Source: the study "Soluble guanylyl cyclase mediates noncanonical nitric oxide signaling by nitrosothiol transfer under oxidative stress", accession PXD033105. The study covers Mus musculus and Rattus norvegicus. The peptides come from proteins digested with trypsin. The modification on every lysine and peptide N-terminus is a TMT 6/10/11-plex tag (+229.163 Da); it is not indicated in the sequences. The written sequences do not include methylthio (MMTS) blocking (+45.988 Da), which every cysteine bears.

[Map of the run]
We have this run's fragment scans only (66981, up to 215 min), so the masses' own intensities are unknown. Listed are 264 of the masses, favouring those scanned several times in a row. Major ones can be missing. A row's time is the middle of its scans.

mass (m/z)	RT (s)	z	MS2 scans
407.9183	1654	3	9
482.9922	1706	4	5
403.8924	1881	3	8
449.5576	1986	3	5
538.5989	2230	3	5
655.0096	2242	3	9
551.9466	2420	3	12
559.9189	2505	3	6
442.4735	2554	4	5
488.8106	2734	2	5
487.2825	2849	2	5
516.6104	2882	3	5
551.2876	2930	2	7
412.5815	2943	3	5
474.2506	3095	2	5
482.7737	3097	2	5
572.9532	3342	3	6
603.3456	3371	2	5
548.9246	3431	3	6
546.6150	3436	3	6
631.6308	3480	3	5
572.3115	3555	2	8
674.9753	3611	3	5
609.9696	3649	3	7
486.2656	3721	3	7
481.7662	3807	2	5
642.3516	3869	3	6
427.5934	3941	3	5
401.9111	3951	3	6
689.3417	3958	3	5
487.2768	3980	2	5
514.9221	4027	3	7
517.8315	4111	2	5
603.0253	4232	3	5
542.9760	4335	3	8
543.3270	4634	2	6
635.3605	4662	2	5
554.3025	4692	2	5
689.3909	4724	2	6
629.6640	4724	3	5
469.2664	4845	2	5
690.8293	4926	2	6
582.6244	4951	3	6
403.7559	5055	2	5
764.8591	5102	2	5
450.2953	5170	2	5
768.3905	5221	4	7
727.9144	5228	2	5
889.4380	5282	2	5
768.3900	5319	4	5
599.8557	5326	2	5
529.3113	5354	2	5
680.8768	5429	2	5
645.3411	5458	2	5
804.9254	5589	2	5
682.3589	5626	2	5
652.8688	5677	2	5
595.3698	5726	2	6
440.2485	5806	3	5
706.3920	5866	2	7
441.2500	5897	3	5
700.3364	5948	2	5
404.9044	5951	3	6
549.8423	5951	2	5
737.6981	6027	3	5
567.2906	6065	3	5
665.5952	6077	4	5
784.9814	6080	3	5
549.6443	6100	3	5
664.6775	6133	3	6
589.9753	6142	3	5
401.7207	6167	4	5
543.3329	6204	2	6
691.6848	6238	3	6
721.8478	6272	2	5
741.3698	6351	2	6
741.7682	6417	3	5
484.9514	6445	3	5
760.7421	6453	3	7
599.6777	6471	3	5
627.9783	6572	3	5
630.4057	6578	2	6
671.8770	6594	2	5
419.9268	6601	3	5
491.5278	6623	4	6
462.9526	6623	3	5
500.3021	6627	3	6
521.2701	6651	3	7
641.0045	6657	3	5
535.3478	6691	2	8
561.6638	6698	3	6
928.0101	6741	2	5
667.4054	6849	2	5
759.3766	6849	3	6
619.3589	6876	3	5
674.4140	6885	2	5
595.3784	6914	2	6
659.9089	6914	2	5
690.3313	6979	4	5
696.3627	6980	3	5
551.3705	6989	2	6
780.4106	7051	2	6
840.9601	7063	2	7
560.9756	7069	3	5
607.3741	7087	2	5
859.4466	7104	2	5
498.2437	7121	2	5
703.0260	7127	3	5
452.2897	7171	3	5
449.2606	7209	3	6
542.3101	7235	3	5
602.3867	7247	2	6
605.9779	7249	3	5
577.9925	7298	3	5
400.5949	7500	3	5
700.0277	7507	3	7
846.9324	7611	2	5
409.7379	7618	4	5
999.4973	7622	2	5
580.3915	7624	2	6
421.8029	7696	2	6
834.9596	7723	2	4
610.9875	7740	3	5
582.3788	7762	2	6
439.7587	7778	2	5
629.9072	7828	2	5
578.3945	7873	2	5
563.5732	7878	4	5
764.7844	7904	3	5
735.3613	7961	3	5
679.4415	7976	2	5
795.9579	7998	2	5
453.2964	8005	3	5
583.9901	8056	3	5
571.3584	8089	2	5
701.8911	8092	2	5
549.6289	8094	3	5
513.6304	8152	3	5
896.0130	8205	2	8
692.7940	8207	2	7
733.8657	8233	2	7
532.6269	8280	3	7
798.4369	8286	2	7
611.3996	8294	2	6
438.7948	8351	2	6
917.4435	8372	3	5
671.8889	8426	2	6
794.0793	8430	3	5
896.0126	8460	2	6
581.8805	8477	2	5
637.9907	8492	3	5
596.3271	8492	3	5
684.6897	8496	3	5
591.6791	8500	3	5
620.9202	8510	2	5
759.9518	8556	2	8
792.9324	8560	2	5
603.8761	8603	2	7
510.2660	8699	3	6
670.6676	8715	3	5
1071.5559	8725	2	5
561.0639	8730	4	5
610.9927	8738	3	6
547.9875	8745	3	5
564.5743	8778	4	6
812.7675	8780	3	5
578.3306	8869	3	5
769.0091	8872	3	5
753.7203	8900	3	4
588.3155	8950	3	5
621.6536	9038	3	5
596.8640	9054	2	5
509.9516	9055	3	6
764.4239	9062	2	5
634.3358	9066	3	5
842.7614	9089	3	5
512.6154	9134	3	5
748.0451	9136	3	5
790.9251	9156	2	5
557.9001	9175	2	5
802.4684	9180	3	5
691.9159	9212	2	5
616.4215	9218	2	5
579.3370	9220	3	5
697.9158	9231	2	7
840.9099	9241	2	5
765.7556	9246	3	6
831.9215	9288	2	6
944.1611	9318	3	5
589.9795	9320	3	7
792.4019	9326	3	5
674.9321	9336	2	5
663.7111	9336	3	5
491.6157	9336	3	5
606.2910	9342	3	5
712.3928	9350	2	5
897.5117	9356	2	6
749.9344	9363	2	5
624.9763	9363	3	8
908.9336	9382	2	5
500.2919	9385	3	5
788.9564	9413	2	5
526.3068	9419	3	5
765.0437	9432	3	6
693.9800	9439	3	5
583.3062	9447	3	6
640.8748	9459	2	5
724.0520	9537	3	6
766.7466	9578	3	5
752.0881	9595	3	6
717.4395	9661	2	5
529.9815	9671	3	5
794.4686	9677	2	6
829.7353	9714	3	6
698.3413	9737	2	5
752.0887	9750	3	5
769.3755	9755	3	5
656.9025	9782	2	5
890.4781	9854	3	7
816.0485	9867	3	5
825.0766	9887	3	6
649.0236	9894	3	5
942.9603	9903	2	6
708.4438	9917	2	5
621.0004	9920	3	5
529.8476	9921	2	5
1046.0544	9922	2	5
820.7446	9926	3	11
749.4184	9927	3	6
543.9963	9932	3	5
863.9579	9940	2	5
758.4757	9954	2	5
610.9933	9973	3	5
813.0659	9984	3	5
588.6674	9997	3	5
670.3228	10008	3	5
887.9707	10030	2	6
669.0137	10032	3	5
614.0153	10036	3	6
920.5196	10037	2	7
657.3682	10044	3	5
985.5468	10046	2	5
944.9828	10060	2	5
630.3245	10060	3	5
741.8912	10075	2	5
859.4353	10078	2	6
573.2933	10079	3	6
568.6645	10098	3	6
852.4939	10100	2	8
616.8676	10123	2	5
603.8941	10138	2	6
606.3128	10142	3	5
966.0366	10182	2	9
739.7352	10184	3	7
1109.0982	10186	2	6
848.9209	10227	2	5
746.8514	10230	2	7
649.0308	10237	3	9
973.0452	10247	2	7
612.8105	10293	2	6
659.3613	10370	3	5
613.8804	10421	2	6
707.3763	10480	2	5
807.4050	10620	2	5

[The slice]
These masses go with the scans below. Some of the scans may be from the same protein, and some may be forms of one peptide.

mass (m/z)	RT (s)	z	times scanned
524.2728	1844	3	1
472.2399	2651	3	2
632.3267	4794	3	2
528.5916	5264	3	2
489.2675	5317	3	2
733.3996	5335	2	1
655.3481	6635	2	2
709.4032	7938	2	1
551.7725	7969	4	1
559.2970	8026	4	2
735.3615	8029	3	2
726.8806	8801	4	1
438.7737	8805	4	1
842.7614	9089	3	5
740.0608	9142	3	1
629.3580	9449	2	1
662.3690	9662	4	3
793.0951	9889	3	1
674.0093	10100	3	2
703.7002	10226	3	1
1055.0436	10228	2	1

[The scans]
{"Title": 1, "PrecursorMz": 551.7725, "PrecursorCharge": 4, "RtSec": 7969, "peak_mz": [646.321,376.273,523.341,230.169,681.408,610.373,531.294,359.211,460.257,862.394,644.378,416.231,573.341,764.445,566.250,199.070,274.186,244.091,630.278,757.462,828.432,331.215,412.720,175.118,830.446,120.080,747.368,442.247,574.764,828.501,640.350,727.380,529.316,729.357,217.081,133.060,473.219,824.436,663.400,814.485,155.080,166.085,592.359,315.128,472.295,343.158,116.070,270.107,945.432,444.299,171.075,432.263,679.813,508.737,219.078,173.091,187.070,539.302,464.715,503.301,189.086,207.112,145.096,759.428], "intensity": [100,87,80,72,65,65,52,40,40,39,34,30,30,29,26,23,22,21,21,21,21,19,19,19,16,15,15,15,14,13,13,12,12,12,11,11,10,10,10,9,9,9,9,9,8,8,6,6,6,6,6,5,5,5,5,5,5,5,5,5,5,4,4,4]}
What each peak is: y1 at 376.273 | y2 at 523.341 | y3 at 610.373 | y4 at 681.408 | y11^2 at 729.357 | b1 at 359.211 | b2 at 460.257 | b3 at 531.294 | b4 at 646.321 | b5 at 747.368 | b6 at 862.394 | y3-18 at 592.359 | y4-18 at 663.400 | y5-64 at 764.445 | b2-18 at 442.247 | b7-18 at 945.432 | a1 at 331.215 | a2 at 432.263 | a3 at 503.301 | internal TA-28 at 145.096 | internal TA-18 at 155.080 | internal TA at 173.091 | internal AD at 187.070 | internal DT-28 at 189.086 | internal DT-18 at 199.070 | internal DT at 217.081 | internal M(ox)A at 219.078 | internal DQ at 244.091 | internal ADQ at 315.128 | internal DQV at 343.158 | immonium F at 120.080 | intact tag at 230.169
Putative peptide: ETADTDTADQVM(ox)ASFK
Confidence in the match: confident
From: Alpha-actinin-1 (Actn1, Q9Z1P2, Rattus norvegicus)

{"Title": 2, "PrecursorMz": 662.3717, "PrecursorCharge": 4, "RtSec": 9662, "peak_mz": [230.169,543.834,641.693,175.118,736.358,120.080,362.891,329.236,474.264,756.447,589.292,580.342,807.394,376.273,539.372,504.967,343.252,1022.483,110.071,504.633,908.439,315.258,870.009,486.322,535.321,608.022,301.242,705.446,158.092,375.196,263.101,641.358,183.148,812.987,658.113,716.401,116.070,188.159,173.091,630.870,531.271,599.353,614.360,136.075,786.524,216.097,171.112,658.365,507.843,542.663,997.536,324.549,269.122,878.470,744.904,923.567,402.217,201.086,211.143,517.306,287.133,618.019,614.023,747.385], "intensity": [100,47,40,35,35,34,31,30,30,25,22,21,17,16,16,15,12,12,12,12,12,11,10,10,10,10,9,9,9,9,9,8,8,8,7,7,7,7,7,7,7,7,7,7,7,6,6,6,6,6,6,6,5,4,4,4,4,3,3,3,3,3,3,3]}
What each peak is: y1 at 175.118 | y3 at 375.196 | y4 at 474.264 | y5 at 589.292 | y6 at 736.358 | y7 at 807.394 | y8 at 908.439 | y9 at 1022.483 | b1 at 343.252 | b4^2 at 486.322 | b4^3 at 324.549 | b5^2 at 543.834 | b5^3 at 362.891 | b9^2 at 756.447 | b9^3 at 504.633 | b10^2 at 812.987 | b11^2 at 870.009 | b11^3 at 580.342 | b12^3 at 614.023 | y1-17 at 158.092 | y2-17 at 287.133 | b5-17^2 at 535.321 | a1 at 315.258 | prec-17^4 at 658.113 | internal VA at 171.112 | internal TA at 173.091 | internal PL-28 at 183.148 | internal AE at 201.086 | internal PL at 211.143 | internal TN at 216.097 | internal FD at 263.101 | immonium F at 120.080 | intact tag at 230.169 | b9^3 isotope at 504.967 | b12^3 isotope at 614.360 | prec-17^4 isotope at 658.365
Putative peptide: LRKDDPLTNLNTAFDVAER
Confidence in the match: probable
From: Alpha-actinin-1 (Actn1, Q9Z1P2, Rattus norvegicus)

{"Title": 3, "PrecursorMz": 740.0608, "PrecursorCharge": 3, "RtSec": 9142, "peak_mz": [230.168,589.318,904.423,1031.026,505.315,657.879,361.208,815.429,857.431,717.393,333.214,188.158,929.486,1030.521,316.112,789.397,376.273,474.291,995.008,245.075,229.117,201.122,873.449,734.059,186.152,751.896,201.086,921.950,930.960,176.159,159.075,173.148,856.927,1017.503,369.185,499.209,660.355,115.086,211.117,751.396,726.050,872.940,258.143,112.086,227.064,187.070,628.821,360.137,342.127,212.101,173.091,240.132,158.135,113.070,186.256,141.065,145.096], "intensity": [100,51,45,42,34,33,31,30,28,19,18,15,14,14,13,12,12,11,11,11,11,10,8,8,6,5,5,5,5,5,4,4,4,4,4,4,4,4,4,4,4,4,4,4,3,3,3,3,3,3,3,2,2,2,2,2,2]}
What each peak is: y1 at 376.273 | y2 at 505.315 | y4 at 717.393 | y10^2 at 657.879 | y13^2 at 815.429 | y14^2 at 872.940 | y15^2 at 929.486 | b1 at 361.208 | b2 at 474.291 | b3 at 589.318 | b4 at 660.355 | b5 at 789.397 | b6 at 904.423 | b7 at 1017.503 | b12^2 at 751.396 | b14^2 at 857.431 | b15^2 at 921.950 | a1 at 333.214 | prec-18^3 at 734.059 | internal GT-18 at 141.065 | internal TA-28 at 145.096 | internal GT at 159.075 | internal TA at 173.091 | internal DA at 187.070 | internal AE at 201.086 | internal LD-28 at 201.122 | internal ED-18 at 227.064 | internal LD at 229.117 | internal VGT-18 at 240.132 | internal ED at 245.075 | internal VGT at 258.143 | internal DAE at 316.112 | internal PDE at 342.127 | internal RPD at 369.185 | immonium R-17 at 112.086 | intact tag at 230.168 | b12^2 isotope at 751.896
Putative peptide: MLDAEDIVGTARPDEK
Confidence in the match: confident
From: Alpha-actinin-1 (Actn1, Q9Z1P2, Rattus norvegicus)

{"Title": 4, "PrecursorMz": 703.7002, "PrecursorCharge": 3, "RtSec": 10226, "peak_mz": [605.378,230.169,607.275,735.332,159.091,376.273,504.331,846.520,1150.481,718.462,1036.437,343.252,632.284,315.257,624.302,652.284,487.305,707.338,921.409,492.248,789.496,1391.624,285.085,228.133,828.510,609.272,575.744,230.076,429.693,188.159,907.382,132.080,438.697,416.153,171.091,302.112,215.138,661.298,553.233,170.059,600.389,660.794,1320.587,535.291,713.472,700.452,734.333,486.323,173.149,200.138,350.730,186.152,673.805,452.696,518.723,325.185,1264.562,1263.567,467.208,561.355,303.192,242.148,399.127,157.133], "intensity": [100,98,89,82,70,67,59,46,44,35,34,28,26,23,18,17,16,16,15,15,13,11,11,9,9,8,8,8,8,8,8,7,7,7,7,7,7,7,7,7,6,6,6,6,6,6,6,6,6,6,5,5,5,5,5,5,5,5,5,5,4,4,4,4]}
What each peak is: y1 at 376.273 | y2 at 504.331 | y3 at 605.378 | y3^2 at 303.192 | y4 at 718.462 | y5 at 789.496 | y6 at 846.520 | b1 at 343.252 | b2 at 492.248 | b3 at 607.275 | b4 at 735.332 | b5 at 921.409 | b6 at 1036.437 | b7 at 1150.481 | b8 at 1263.567 | b9 at 1320.587 | b10 at 1391.624 | y2-18 at 486.323 | y2-17 at 487.305 | y4-18 at 700.452 | y4-18^2 at 350.730 | y6-18 at 828.510 | a1 at 315.257 | a4 at 707.338 | internal NL-28 at 200.138 | internal LT at 215.138 | internal NL at 228.133 | internal DN at 230.076 | internal LGA at 242.148 | internal WD at 302.112 | internal WDN at 416.153 | immonium W at 159.091 | intact tag at 230.169 | b8 isotope at 1264.562
Putative peptide: ICDQWDNLGALTQK
Confidence in the match: confident
From: Alpha-actinin-1 (Actn1, Q9Z1P2, Rattus norvegicus)

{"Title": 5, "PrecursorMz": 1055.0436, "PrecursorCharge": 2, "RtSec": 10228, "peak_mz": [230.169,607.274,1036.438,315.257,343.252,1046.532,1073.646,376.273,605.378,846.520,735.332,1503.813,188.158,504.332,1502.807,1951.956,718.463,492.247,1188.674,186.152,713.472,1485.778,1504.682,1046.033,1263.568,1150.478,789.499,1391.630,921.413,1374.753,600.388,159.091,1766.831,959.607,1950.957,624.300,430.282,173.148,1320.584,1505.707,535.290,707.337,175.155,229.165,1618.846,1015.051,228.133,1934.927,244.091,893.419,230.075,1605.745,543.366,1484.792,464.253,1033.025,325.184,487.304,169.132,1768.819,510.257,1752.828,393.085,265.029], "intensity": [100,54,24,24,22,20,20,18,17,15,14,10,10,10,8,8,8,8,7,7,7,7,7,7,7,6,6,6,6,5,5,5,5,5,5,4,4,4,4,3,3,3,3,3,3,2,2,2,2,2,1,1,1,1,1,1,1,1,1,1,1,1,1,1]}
The same neutral mass as scan 4, in a different charge state and at about the same time. Recurring here: scan 4's b9, b10, y1, y2, y3, y4, y5 and y6.
What each peak is: y1 at 376.273 | y2 at 504.332 | y3 at 605.378 | y4 at 718.463 | y5 at 789.499 | y6 at 846.520 | y7 at 959.607 | y8 at 1073.646 | y9 at 1188.674 | y10 at 1374.753 | y11 at 1502.807 | y13 at 1766.831 | b1 at 343.252 | b2 at 492.247 | b3 at 607.274 | b4 at 735.332 | b5 at 921.413 | b6 at 1036.438 | b7 at 1150.478 | b8 at 1263.568 | b9 at 1320.584 | b10 at 1391.630 | b12 at 1605.745 | y2-17 at 487.304 | y11-18 at 1484.792 | y11-17 at 1485.778 | a1 at 315.257 | a2 at 464.253 | a4 at 707.337 | a5 at 893.419 | prec-18^2 at 1046.033 | prec-17^2 at 1046.532 | internal NL at 228.133 | internal DN at 230.075 | internal DQ at 244.091 | internal CD at 265.029 | internal CDQ at 393.085 | immonium W at 159.091 | intact tag at 230.169 | y11 isotope at 1503.813
Putative peptide: ICDQWDNLGALTQK
Confidence in the match: confident
From: Alpha-actinin-1 (Actn1, Q9Z1P2, Rattus norvegicus)

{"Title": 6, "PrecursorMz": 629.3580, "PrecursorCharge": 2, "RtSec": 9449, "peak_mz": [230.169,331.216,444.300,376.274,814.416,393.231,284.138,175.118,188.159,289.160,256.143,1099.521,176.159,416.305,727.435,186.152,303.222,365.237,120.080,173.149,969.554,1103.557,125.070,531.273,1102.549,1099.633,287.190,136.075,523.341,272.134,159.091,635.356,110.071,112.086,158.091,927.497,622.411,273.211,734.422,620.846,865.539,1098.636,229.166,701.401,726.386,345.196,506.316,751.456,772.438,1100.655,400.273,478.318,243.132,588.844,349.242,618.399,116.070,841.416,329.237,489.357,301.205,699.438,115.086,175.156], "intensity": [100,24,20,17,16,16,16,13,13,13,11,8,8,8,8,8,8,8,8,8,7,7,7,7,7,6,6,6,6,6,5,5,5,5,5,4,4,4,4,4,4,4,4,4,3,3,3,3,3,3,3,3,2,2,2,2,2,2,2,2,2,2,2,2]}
What each peak is: y1 at 175.118 | y2 at 289.160 | y6 at 814.416 | y7 at 927.497 | b1 at 331.216 | b2 at 444.300 | b4 at 727.435 | b6 at 969.554 | y1-17 at 158.091 | y2-17 at 272.134 | b3-18 at 523.341 | a1 at 303.222 | a2 at 416.305 | a4 at 699.438 | prec-17^2 at 620.846 | immonium R-17 at 112.086 | immonium W at 159.091 | intact tag at 230.169
Putative peptide: TIPWLENR
Confidence in the match: confident
From: Alpha-actinin-1 (Actn1, Q9Z1P2, Rattus norvegicus) (or a close relative)

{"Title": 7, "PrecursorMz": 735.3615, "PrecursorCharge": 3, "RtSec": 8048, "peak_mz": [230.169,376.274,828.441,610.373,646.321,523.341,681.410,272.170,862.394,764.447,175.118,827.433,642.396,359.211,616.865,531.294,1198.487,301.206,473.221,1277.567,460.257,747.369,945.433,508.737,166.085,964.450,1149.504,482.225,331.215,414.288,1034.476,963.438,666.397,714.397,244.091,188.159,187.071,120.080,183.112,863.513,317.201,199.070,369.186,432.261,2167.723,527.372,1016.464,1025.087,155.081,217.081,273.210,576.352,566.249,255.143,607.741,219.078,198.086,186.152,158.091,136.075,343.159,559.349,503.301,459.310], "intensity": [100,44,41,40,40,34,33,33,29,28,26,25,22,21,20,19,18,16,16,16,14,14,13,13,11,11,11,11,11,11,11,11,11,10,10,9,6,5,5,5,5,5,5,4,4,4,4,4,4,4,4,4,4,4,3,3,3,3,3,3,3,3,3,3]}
The same neutral mass as scan 1, in a different charge state. Recurring here: that scan's b3, b4, b5, b6, y1, y2, y3 and y4.
What each peak is: y1 at 376.274 | y2 at 523.341 | y3 at 610.373 | y4 at 681.410 | y5 at 828.441 | b1 at 359.211 | b2 at 460.257 | b3 at 531.294 | b4 at 646.321 | b5 at 747.369 | b6 at 862.394 | b7 at 963.438 | b8 at 1034.476 | b9 at 1149.504 | b10 at 1277.567 | y5-64 at 764.447 | y6-64 at 863.513 | b7-18 at 945.433 | b8-18 at 1016.464 | a1 at 331.215 | a2 at 432.261 | a3 at 503.301 | internal AD at 187.071 | internal DT-18 at 199.070 | internal DT at 217.081 | internal M(ox)A at 219.078 | internal DQ at 244.091 | internal DQV at 343.159 | immonium F at 120.080 | intact tag at 230.169 | b7 isotope at 964.450
Putative peptide: ETADTDTADQVM(ox)ASFK
Confidence in the match: confident
From: Alpha-actinin-1 (Actn1, Q9Z1P2, Rattus norvegicus)

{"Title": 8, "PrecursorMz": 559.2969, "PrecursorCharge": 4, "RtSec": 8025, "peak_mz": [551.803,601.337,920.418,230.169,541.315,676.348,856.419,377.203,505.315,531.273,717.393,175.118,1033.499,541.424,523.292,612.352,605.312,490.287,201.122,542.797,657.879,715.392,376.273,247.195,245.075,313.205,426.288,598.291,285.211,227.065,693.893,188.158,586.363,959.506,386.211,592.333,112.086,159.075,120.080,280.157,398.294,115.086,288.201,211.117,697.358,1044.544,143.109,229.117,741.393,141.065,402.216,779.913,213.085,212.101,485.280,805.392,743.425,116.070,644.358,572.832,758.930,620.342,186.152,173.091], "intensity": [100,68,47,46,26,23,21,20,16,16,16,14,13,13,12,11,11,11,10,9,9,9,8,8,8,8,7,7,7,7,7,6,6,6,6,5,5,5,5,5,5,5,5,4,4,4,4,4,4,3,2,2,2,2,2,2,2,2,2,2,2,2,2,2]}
Relative to scan 3, this peptide measures about 16.00 Da heavier. The peaks in common include scan 3's y1, y2, y4 and y10^2. Moved by the same mass: scan 3's b1 to 377.203, b2 to 490.287, b3 to 605.312, b4 to 676.348, b5 to 805.392.
What each peak is: y1 at 376.273 | y2 at 505.315 | y3 at 620.342 | y4 at 717.393 | y7^2 at 523.292 | y8^2 at 551.803 | y9^2 at 601.337 | y10^2 at 657.879 | y11^2 at 715.392 | y12^2 at 779.913 | b1 at 377.203 | b2 at 490.287 | b3 at 605.312 | b4 at 676.348 | b5 at 805.392 | b6 at 920.418 | b7 at 1033.499 | y8-18^2 at 542.797 | y9-18^2 at 592.333 | b2-64 at 426.288 | b3-64 at 541.315 | b4-64 at 612.352 | b5-64 at 741.393 | b14-18^2 at 856.419 | internal GT-18 at 141.065 | internal GT at 159.075 | internal TA at 173.091 | internal LD-28 at 201.122 | internal PD at 213.085 | internal ED-18 at 227.065 | internal LD at 229.117 | internal ED at 245.075 | internal GTAR at 386.211 | immonium R-17 at 112.086 | intact tag at 230.169
Putative peptide: M(ox)LDAEDIVGTARPDEK
Confidence in the match: confident
From: Alpha-actinin-1 (Actn1, Q9Z1P2, Rattus norvegicus)

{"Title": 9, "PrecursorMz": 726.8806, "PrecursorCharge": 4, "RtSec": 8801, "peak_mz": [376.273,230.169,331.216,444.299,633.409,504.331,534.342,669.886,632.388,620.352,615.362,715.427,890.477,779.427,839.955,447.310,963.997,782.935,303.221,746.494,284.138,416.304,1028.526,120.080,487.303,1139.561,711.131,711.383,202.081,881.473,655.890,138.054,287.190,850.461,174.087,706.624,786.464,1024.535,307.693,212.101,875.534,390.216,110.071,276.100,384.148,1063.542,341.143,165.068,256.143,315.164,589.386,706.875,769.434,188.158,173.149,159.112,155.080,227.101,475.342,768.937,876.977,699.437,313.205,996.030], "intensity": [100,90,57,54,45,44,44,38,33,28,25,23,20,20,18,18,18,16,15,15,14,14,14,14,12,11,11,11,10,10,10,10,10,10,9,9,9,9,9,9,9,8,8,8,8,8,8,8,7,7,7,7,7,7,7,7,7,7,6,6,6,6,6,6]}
What each peak is: y1 at 376.273 | y2 at 504.331 | y3 at 632.388 | y4 at 779.427 | y4^2 at 390.216 | y5 at 850.461 | b1 at 331.216 | b2 at 444.299 | b8^2 at 620.352 | b9^2 at 669.886 | b11^2 at 782.935 | b12^2 at 839.955 | b13^2 at 890.477 | b14^2 at 963.997 | b16^2 at 1063.542 | y2-17 at 487.303 | y3-17 at 615.362 | y4-64 at 715.427 | y5-64 at 786.464 | b13-18^2 at 881.473 | a1 at 303.221 | a2 at 416.304 | internal PE at 227.101 | internal PW-28 at 256.143 | internal M(ox)Q at 276.100 | internal PW at 284.138 | internal PEN at 341.143 | intact tag at 230.169
Putative peptide: TIPWLENRVPENTM(ox)QAM(ox)QQK
Confidence in the match: confident
From: Alpha-actinin-1 (Actn1, Q9Z1P2, Rattus norvegicus)

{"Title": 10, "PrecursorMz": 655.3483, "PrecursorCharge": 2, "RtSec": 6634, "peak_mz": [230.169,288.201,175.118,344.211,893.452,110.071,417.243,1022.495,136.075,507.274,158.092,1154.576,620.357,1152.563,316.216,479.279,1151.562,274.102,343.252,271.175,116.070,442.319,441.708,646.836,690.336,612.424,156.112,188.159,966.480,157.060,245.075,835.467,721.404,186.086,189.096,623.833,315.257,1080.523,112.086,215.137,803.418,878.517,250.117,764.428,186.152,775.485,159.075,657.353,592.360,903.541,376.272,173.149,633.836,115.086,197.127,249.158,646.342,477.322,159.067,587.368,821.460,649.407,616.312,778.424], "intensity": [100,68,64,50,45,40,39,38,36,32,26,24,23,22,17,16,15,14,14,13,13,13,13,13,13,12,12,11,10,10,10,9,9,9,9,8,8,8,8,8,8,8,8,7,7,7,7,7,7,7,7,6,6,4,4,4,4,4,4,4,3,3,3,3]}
What each peak is: y1 at 175.118 | y2 at 288.201 | y3 at 417.243 | y6 at 690.336 | y7 at 803.418 | y8 at 966.480 | b1 at 344.211 | b2 at 507.274 | b3 at 620.357 | b4 at 721.404 | b5 at 778.424 | b6 at 893.452 | b7 at 1022.495 | y1-17 at 158.092 | y2-17 at 271.175 | a1 at 316.216 | a2 at 479.279 | a3 at 592.360 | prec-18^2 at 646.342 | prec-17^2 at 646.836 | internal TG at 159.075 | internal IT-18 at 197.127 | internal IT at 215.137 | internal DE at 245.075 | internal TGD at 274.102 | immonium R-17 at 112.086 | immonium Y at 136.075 | intact tag at 230.169
Putative peptide: NYITGDELR
Confidence in the match: confident
From: Alpha-actinin-1 (Actn1, Q9Z1P2, Rattus norvegicus)

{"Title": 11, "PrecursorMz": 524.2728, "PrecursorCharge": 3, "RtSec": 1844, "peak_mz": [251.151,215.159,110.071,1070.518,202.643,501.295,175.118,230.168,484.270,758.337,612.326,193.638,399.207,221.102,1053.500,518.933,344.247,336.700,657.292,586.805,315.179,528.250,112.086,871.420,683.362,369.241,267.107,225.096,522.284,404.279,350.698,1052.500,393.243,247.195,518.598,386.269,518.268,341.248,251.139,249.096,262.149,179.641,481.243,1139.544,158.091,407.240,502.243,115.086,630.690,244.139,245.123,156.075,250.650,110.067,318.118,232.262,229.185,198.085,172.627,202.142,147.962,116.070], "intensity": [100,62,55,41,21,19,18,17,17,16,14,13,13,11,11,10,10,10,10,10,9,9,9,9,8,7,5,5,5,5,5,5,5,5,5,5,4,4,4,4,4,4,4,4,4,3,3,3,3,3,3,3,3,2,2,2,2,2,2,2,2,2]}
What each peak is: y1 at 175.118 | y2 at 262.149 | y3 at 399.207 | y4 at 528.250 | y5 at 657.292 | y6 at 758.337 | y7 at 871.420 | y9 at 1070.518 | b1 at 386.269 | b1^2 at 193.638 | b2 at 501.295 | b2^2 at 251.151 | b3^2 at 315.179 | b4^2 at 350.698 | b5^2 at 407.240 | b7^2 at 522.284 | b8^2 at 586.805 | y1-17 at 158.091 | y2-18 at 244.139 | y2-17 at 245.123 | y9-18 at 1052.500 | b2-17 at 484.270 | b3-17 at 612.326 | b4-17 at 683.362 | prec-18^3 at 518.268 | prec-17^3 at 518.598 | internal HS at 225.096 | internal EH-18 at 249.096 | internal EH at 267.107 | immonium H at 110.071 | immonium R-17 at 112.086 | intact tag at 230.168
Putative peptide: RDQALTEEHSR
Confidence in the match: confident
From: Alpha-actinin-1 (Actn1, Q9Z1P2, Rattus norvegicus)

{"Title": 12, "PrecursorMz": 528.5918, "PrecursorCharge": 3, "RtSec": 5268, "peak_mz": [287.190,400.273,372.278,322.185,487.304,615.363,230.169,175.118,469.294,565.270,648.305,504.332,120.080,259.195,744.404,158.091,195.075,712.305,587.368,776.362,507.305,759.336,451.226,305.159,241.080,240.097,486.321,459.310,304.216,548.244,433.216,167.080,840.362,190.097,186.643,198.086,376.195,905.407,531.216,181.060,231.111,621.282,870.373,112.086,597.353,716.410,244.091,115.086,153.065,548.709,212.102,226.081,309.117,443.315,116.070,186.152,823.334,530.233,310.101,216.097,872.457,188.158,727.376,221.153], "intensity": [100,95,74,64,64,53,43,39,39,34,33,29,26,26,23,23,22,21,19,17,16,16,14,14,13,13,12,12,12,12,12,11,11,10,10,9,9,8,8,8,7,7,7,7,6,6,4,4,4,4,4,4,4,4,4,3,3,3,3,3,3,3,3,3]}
What each peak is: y1 at 175.118 | y2 at 322.185 | y3 at 451.226 | y4 at 565.270 | y5 at 712.305 | y6 at 840.362 | b1 at 287.190 | b2 at 400.273 | b3 at 487.304 | b4 at 615.363 | b5 at 744.404 | b6 at 872.457 | y1-17 at 158.091 | y2-17 at 305.159 | y3-18 at 433.216 | y4-17 at 548.244 | y5-64 at 648.305 | y6-64 at 776.362 | y6-17 at 823.334 | y7-64 at 905.407 | b3-18 at 469.294 | b4-18 at 597.353 | b5-17 at 727.376 | a1 at 259.195 | a2 at 372.278 | a3 at 459.310 | a4 at 587.368 | a5 at 716.410 | internal SQ-18 at 198.086 | internal SQ at 216.097 | internal NE-18 at 226.081 | internal NE at 244.091 | immonium R-17 at 112.086 | immonium F at 120.080 | intact tag at 230.169
Putative peptide: GISQEQM(ox)NEFR
Confidence in the match: confident
From: Alpha-actinin-1 (Actn1, Q9Z1P2, Rattus norvegicus)

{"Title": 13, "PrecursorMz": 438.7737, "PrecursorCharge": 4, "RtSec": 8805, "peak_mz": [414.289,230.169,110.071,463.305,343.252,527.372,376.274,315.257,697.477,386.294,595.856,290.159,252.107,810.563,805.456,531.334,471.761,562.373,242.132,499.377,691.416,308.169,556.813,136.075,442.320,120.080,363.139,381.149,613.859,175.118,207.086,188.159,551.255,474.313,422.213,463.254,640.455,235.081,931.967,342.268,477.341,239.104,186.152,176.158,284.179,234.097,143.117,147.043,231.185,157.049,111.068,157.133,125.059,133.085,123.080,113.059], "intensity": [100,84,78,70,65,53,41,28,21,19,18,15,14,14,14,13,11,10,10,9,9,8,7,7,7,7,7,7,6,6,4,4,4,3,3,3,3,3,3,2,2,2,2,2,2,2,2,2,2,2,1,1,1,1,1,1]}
What each peak is: y1 at 376.274 | y2 at 463.305 | y3 at 562.373 | y4 at 691.416 | y5 at 805.456 | y6^2 at 471.761 | y8^2 at 556.813 | b1 at 343.252 | b2 at 414.289 | b3 at 527.372 | b4 at 640.455 | b5 at 697.477 | b6 at 810.563 | b7^2 at 474.313 | b8^2 at 531.334 | b9^2 at 595.856 | a1 at 315.257 | a2 at 386.294 | a3 at 499.377 | internal HN at 252.107 | internal GIH at 308.169 | internal HNE-18 at 363.139 | internal HNE at 381.149 | internal GIHN at 422.213 | immonium H at 110.071 | intact tag at 230.169
Putative peptide: LAILGIHNEVSK
Confidence in the match: confident
From: Alpha-actinin-1 (Actn1, Q9Z1P2, Rattus norvegicus)

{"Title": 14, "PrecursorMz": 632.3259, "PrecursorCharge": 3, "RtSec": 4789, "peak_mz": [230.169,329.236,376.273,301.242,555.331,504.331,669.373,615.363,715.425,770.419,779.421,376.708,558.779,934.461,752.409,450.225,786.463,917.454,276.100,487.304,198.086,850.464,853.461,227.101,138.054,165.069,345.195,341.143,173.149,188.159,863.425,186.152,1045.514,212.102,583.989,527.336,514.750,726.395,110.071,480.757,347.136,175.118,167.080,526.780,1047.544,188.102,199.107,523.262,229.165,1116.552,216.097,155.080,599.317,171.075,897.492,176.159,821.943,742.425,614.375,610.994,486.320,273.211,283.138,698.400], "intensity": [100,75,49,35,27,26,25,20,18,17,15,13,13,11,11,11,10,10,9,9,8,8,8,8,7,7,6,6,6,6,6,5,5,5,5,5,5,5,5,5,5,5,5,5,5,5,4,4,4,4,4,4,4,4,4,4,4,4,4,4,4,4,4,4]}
Compared with scan 9, this peptide measures about 1009.54 Da lighter. Shared peaks include scan 9's y1, y2, y4 and y5.
What each peak is: y1 at 376.273 | y2 at 504.331 | y4 at 779.421 | y5 at 850.464 | b1 at 329.236 | b3 at 555.331 | b4 at 669.373 | b5 at 770.419 | b6 at 917.454 | b7 at 1045.514 | b8 at 1116.552 | y2-18 at 486.320 | y2-17 at 487.304 | y3-18 at 614.375 | y3-17 at 615.363 | y4-64 at 715.425 | y5-64 at 786.463 | b5-18 at 752.409 | b6-64 at 853.461 | a1 at 301.242 | a3 at 527.336 | a5 at 742.425 | prec-64^3 at 610.994 | internal NT-28 at 188.102 | internal NT-18 at 198.086 | internal PE-28 at 199.107 | internal NT at 216.097 | internal PE at 227.101 | internal M(ox)Q at 276.100 | internal PEN at 341.143 | internal M(ox)QA at 347.136 | intact tag at 230.169
Putative peptide: VPENTM(ox)QAM(ox)QQK
Confidence in the match: confident
From: Alpha-actinin-1 (Actn1, Q9Z1P2, Rattus norvegicus)

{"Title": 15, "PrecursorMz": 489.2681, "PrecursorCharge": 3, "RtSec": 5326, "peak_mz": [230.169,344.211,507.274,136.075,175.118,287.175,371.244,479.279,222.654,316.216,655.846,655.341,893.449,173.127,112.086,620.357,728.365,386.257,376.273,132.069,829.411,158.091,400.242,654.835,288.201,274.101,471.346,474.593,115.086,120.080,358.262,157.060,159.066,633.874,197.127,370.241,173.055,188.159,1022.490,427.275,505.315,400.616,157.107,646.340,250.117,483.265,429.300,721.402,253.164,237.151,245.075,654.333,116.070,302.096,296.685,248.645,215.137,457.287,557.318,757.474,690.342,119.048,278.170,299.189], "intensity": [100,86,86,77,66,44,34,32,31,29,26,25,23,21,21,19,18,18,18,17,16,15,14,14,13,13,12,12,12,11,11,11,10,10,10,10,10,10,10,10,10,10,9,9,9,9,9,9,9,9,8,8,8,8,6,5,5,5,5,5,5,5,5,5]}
Relative to scan 10, this peptide measures about 156.10 Da heavier. Recurring here: that scan's b1, b2, b3, b4, b6, b7 and y1.
What each peak is: y1 at 175.118 | y3^2 at 222.654 | y4^2 at 287.175 | b1 at 344.211 | b2 at 507.274 | b3 at 620.357 | b4 at 721.402 | b6 at 893.449 | b7 at 1022.490 | b9^2 at 646.340 | y1-18 at 157.107 | y1-17 at 158.091 | y3-17 at 427.275 | y4-18^2 at 278.170 | y6-17 at 728.365 | y7-17 at 829.411 | a1 at 316.216 | a2 at 479.279 | prec-18^3 at 483.265 | internal GD at 173.055 | internal IT-18 at 197.127 | internal IT at 215.137 | internal DE at 245.075 | internal TGD at 274.101 | internal GDE at 302.096 | immonium R-17 at 112.086 | immonium Y at 136.075 | intact tag at 230.169
Putative peptide: NYITGDELRR
Confidence in the match: confident
From: Alpha-actinin-1 (Actn1, Q9Z1P2, Rattus norvegicus)

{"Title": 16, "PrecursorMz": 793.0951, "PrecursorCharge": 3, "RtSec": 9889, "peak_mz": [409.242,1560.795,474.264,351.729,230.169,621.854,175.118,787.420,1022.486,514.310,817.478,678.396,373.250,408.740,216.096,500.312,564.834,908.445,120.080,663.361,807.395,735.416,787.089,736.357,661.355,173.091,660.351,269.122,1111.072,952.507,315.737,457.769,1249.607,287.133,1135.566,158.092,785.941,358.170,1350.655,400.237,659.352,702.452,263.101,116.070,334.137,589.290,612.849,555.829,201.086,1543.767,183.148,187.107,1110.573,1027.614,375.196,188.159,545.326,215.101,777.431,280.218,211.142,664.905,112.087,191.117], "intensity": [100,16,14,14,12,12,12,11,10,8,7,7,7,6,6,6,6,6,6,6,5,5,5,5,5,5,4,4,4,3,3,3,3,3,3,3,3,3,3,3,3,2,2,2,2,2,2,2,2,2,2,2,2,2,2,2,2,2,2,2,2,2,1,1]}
Against scan 2, the neutral mass is about 269.19 Da lighter. The peaks in common include scan 2's y1, y3, y4, y5, y6, y7, y8 and y9. Shifted by that mass, divided by the ion's charge: that scan's b4^2 to 351.729 (b2^2 here), b5^2 to 409.242 (b3^2 here), b9^2 to 621.854 (b7^2 here), b10^2 to 678.396 (b8^2 here), b11^2 to 735.416 (b9^2 here).
What each peak is: y1 at 175.118 | y3 at 375.196 | y4 at 474.264 | y5 at 589.290 | y6 at 736.357 | y7 at 807.395 | y8 at 908.445 | y9 at 1022.486 | y10 at 1135.566 | y11 at 1249.607 | y12 at 1350.655 | y14 at 1560.795 | b2 at 702.452 | b2^2 at 351.729 | b3 at 817.478 | b3^2 at 409.242 | b4^2 at 457.769 | b5 at 1027.614 | b5^2 at 514.310 | b6^2 at 564.834 | b7^2 at 621.854 | b8^2 at 678.396 | b9^2 at 735.416 | b10^2 at 785.941 | b13^2 at 952.507 | y1-17 at 158.092 | y2-17 at 287.133 | y3-17 at 358.170 | y14-17 at 1543.767 | b3-18^2 at 400.237 | b6-18^2 at 555.829 | b7-18^2 at 612.849 | b10-17^2 at 777.431 | prec-18^3 at 787.089 | prec-17^3 at 787.420 | internal TA at 173.091 | internal PL-28 at 183.148 | internal DV-28 at 187.107 | internal AE at 201.086 | internal PL at 211.142 | internal DV at 215.101 | internal TN at 216.096 | internal FD at 263.101 | internal AFD at 334.137 | immonium R-17 at 112.087 | immonium F at 120.080 | intact tag at 230.169
Putative peptide: KDDPLTNLNTAFDVAER
Confidence in the match: confident
From: Alpha-actinin-1 (Actn1, Q9Z1P2, Rattus norvegicus)

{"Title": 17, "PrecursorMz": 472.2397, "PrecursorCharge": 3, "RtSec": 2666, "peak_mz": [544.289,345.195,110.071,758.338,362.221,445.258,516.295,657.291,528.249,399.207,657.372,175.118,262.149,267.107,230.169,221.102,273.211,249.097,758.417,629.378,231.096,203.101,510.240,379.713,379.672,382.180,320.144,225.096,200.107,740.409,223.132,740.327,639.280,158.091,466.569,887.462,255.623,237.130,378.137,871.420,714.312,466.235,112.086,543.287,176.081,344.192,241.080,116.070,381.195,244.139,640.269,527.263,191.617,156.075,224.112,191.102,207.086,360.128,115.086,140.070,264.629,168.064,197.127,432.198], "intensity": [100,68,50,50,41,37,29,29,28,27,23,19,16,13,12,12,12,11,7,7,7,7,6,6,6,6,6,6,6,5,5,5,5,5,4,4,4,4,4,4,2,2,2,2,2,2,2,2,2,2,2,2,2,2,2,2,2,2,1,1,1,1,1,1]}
Compared with scan 11, this peptide measures about 156.10 Da lighter. The peaks in common include that scan's y1, y2, y3, y4, y5, y6 and y7. Moved by the same mass: that scan's b2 to 345.195 (b1 here).
What each peak is: y1 at 175.118 | y2 at 262.149 | y3 at 399.207 | y3^2 at 200.107 | y4 at 528.249 | y4^2 at 264.629 | y5 at 657.291 | y6 at 758.338 | y6^2 at 379.672 | y7 at 871.420 | b1 at 345.195 | b3 at 544.289 | b4 at 657.372 | b5 at 758.417 | b6 at 887.462 | y1-17 at 158.091 | y2-18 at 244.139 | y3-18 at 381.195 | y3-17 at 382.180 | y3-18^2 at 191.102 | y4-18 at 510.240 | y4-18^2 at 255.623 | y5-18 at 639.280 | y5-17 at 640.269 | y5-18^2 at 320.144 | y6-18 at 740.327 | b3-17 at 527.263 | b5-18 at 740.409 | a2 at 445.258 | a3 at 516.295 | a4 at 629.378 | prec-18^3 at 466.235 | internal TE-28 at 203.101 | internal HS-18 at 207.086 | internal HS at 225.096 | internal TE at 231.096 | internal EH-18 at 249.097 | internal EH at 267.107 | immonium H at 110.071 | immonium R-17 at 112.086 | intact tag at 230.169
Putative peptide: DQALTEEHSR
Confidence in the match: confident
From: Alpha-actinin-1 (Actn1, Q9Z1P2, Rattus norvegicus)

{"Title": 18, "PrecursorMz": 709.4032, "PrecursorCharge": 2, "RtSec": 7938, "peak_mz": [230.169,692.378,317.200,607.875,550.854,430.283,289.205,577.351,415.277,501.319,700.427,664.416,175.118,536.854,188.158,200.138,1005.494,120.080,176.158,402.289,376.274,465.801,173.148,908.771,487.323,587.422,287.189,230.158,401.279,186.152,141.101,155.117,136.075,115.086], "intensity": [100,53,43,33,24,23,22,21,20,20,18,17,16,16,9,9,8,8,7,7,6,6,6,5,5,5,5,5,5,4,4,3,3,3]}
What each peak is: nothing assigned
Putative peptide: unidentified

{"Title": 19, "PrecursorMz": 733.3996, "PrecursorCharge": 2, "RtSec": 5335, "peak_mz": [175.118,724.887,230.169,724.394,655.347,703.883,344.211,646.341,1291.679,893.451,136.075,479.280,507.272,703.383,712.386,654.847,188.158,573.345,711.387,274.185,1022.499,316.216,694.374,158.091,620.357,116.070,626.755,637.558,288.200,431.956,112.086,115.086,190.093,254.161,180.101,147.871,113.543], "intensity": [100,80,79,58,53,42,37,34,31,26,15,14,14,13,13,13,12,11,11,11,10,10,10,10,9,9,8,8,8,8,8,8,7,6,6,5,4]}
Same neutral mass as scan 15, at another charge and at about the same time. The peaks in common include scan 15's b1, b2, b3, b6, b7, b9^2 and y1.
What each peak is: y1 at 175.118 | y4 at 573.345 | b1 at 344.211 | b2 at 507.272 | b3 at 620.357 | b6 at 893.451 | b7 at 1022.499 | b9 at 1291.679 | b9^2 at 646.341 | y1-17 at 158.091 | a1 at 316.216 | a2 at 479.280 | prec-18^2 at 724.394 | prec-17^2 at 724.887 | immonium R-17 at 112.086 | immonium Y at 136.075 | intact tag at 230.169
Putative peptide: NYITGDELRR
Confidence in the match: confident
From: Alpha-actinin-1 (Actn1, Q9Z1P2, Rattus norvegicus)

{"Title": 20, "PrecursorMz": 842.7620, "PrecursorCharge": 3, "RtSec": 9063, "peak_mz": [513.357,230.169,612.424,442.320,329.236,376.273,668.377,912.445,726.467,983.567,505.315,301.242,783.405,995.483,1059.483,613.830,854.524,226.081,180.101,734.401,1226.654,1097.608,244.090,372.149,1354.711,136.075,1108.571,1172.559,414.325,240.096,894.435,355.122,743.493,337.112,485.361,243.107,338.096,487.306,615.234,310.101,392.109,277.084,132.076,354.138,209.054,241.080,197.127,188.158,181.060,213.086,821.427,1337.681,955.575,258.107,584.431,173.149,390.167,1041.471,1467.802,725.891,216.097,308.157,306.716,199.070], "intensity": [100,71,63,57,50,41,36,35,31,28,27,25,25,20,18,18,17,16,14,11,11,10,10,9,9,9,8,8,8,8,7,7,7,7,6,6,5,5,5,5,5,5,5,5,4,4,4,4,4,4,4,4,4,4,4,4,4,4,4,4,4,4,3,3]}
What each peak is: y1 at 376.273 | y2 at 505.315 | y3 at 668.377 | y4 at 783.405 | y5 at 912.445 | y6 at 1059.483 | y7 at 1172.559 | b1 at 329.236 | b2 at 442.320 | b3 at 513.357 | b4 at 612.424 | b5 at 726.467 | b6 at 854.524 | b7 at 983.567 | b8 at 1097.608 | b9 at 1226.654 | b10 at 1354.711 | b11 at 1467.802 | y2-18 at 487.306 | y5-18 at 894.435 | y6-64 at 995.483 | y6-18 at 1041.471 | y7-64 at 1108.571 | b10-17 at 1337.681 | a1 at 301.242 | a2 at 414.325 | a3 at 485.361 | a4 at 584.431 | a7 at 955.575 | prec-64^3 at 821.427 | internal EN-28 at 216.097 | internal EN-18 at 226.081 | internal QE-18 at 240.096 | internal NQ at 243.107 | internal EN at 244.090 | internal QE at 258.107 | internal M(ox)E at 277.084 | internal NQE-18 at 354.138 | internal NQE at 372.149 | internal LM(ox)E at 390.167 | internal M(ox)ED at 392.109 | immonium Y at 136.075 | intact tag at 230.169
Putative peptide: VLAVNQENEQLM(ox)EDYEK
Confidence in the match: confident
From: Alpha-actinin-1 (Actn1, Q9Z1P2, Rattus norvegicus)

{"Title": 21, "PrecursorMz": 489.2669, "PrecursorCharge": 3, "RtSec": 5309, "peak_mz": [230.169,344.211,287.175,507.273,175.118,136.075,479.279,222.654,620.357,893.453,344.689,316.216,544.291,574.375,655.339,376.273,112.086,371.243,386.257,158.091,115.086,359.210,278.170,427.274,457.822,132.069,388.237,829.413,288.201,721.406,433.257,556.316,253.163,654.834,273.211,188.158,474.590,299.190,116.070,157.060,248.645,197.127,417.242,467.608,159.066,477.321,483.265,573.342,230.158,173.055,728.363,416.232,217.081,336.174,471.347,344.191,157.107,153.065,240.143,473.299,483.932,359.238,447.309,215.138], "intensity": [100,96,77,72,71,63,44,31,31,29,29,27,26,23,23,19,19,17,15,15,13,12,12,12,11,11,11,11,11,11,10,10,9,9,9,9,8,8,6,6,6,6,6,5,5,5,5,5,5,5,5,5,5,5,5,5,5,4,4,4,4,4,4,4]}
Same precursor as scan 15 and at about the same time. Recurring here: scan 15's b1, b2, b3, b4, b6, y1, y3^2 and y4^2.
What each peak is: y1 at 175.118 | y3^2 at 222.654 | y4 at 573.342 | y4^2 at 287.175 | y5^2 at 344.689 | b1 at 344.211 | b2 at 507.273 | b3 at 620.357 | b4 at 721.406 | b6 at 893.453 | y1-18 at 157.107 | y1-17 at 158.091 | y3-17 at 427.274 | y4-17 at 556.316 | y4-18^2 at 278.170 | y5-17^2 at 336.174 | y6-17 at 728.363 | y7-17 at 829.413 | a1 at 316.216 | a2 at 479.279 | prec-18^3 at 483.265 | internal GD at 173.055 | internal IT-18 at 197.127 | internal IT at 215.138 | immonium R-17 at 112.086 | immonium Y at 136.075 | intact tag at 230.169
Putative peptide: NYITGDELRR
Confidence in the match: confident
From: Alpha-actinin-1 (Actn1, Q9Z1P2, Rattus norvegicus)

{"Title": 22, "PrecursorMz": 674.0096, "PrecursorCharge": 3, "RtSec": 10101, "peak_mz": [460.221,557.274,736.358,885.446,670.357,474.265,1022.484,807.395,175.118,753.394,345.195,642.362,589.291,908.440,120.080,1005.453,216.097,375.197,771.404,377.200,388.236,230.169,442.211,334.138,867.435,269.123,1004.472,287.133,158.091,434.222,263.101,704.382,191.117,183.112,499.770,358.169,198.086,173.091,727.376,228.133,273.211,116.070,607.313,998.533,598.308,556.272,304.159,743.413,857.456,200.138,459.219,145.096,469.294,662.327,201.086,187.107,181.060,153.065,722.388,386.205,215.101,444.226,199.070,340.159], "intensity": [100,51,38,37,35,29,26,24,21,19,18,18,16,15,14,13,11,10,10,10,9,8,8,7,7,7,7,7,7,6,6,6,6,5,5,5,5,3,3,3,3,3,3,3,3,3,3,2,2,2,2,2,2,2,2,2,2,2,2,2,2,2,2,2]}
Against scan 16, the neutral mass is about 357.26 Da lighter. The peaks in common include scan 16's y1, y3, y4, y5, y6, y7, y8 and y9. Shifted by that mass: scan 16's b2 to 345.195 (b1 here), b3 to 460.221 (b2 here), b5 to 670.357 (b4 here).
What each peak is: y1 at 175.118 | y2 at 304.159 | y3 at 375.197 | y4 at 474.265 | y5 at 589.291 | y6 at 736.358 | y7 at 807.395 | y8 at 908.440 | y9 at 1022.484 | b1 at 345.195 | b2 at 460.221 | b3 at 557.274 | b4 at 670.357 | b5 at 771.404 | b6 at 885.446 | b7 at 998.533 | y1-17 at 158.091 | y2-17 at 287.133 | y3-17 at 358.169 | y9-18 at 1004.472 | y9-17 at 1005.453 | b2-18 at 442.211 | b5-18 at 753.394 | b6-18 at 867.435 | a4 at 642.362 | a5 at 743.413 | a6 at 857.456 | internal TA-28 at 145.096 | internal TA at 173.091 | internal DV-28 at 187.107 | internal TN-18 at 198.086 | internal NL-28 at 200.138 | internal AE at 201.086 | internal DV at 215.101 | internal TN at 216.097 | internal NL at 228.133 | internal FD at 263.101 | internal AFD at 334.138 | immonium F at 120.080 | intact tag at 230.169
Putative peptide: DDPLTNLNTAFDVAER
Confidence in the match: confident
From: Alpha-actinin-1 (Actn1, Q9Z1P2, Rattus norvegicus)

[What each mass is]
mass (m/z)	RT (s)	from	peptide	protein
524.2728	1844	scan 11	RDQALTEEHSR	Actn1
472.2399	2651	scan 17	DQALTEEHSR	Actn1
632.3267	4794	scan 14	VPENTM(ox)QAM(ox)QQK	Actn1
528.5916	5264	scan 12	GISQEQM(ox)NEFR	Actn1
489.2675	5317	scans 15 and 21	NYITGDELRR	Actn1
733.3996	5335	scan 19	NYITGDELRR	Actn1
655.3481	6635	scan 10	NYITGDELR	Actn1
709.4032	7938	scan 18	unknown	-
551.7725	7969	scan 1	ETADTDTADQVM(ox)ASFK	Actn1
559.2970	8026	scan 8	M(ox)LDAEDIVGTARPDEK	Actn1
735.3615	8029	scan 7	ETADTDTADQVM(ox)ASFK	Actn1
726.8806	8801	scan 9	TIPWLENRVPENTM(ox)QAM(ox)QQK	Actn1
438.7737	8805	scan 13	LAILGIHNEVSK	Actn1
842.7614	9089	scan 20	VLAVNQENEQLM(ox)EDYEK	Actn1
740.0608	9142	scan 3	MLDAEDIVGTARPDEK	Actn1
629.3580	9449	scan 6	TIPWLENR	Actn1 (or a close relative)
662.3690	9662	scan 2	LRKDDPLTNLNTAFDVAER	Actn1
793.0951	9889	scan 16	KDDPLTNLNTAFDVAER	Actn1
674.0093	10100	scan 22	DDPLTNLNTAFDVAER	Actn1
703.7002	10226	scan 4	ICDQWDNLGALTQK	Actn1
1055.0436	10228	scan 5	ICDQWDNLGALTQK	Actn1

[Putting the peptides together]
- Scans 1, 2, 3, 4, 5, 6, 7, 8, 9, 10, 11, 12, 13, 14, 15, 16, 17, 19, 20, 21 and 22: 16 peptides of Alpha-actinin-1 (Actn1, Q9Z1P2, Rattus norvegicus). These scans cover residues 196-214, 221-236, 265-281, 293-312, 479-492, 566-577, 614-624, 742-752, 819-834 and 841-850 of its 892 residues. 1 of the peptides could also come from a close relative.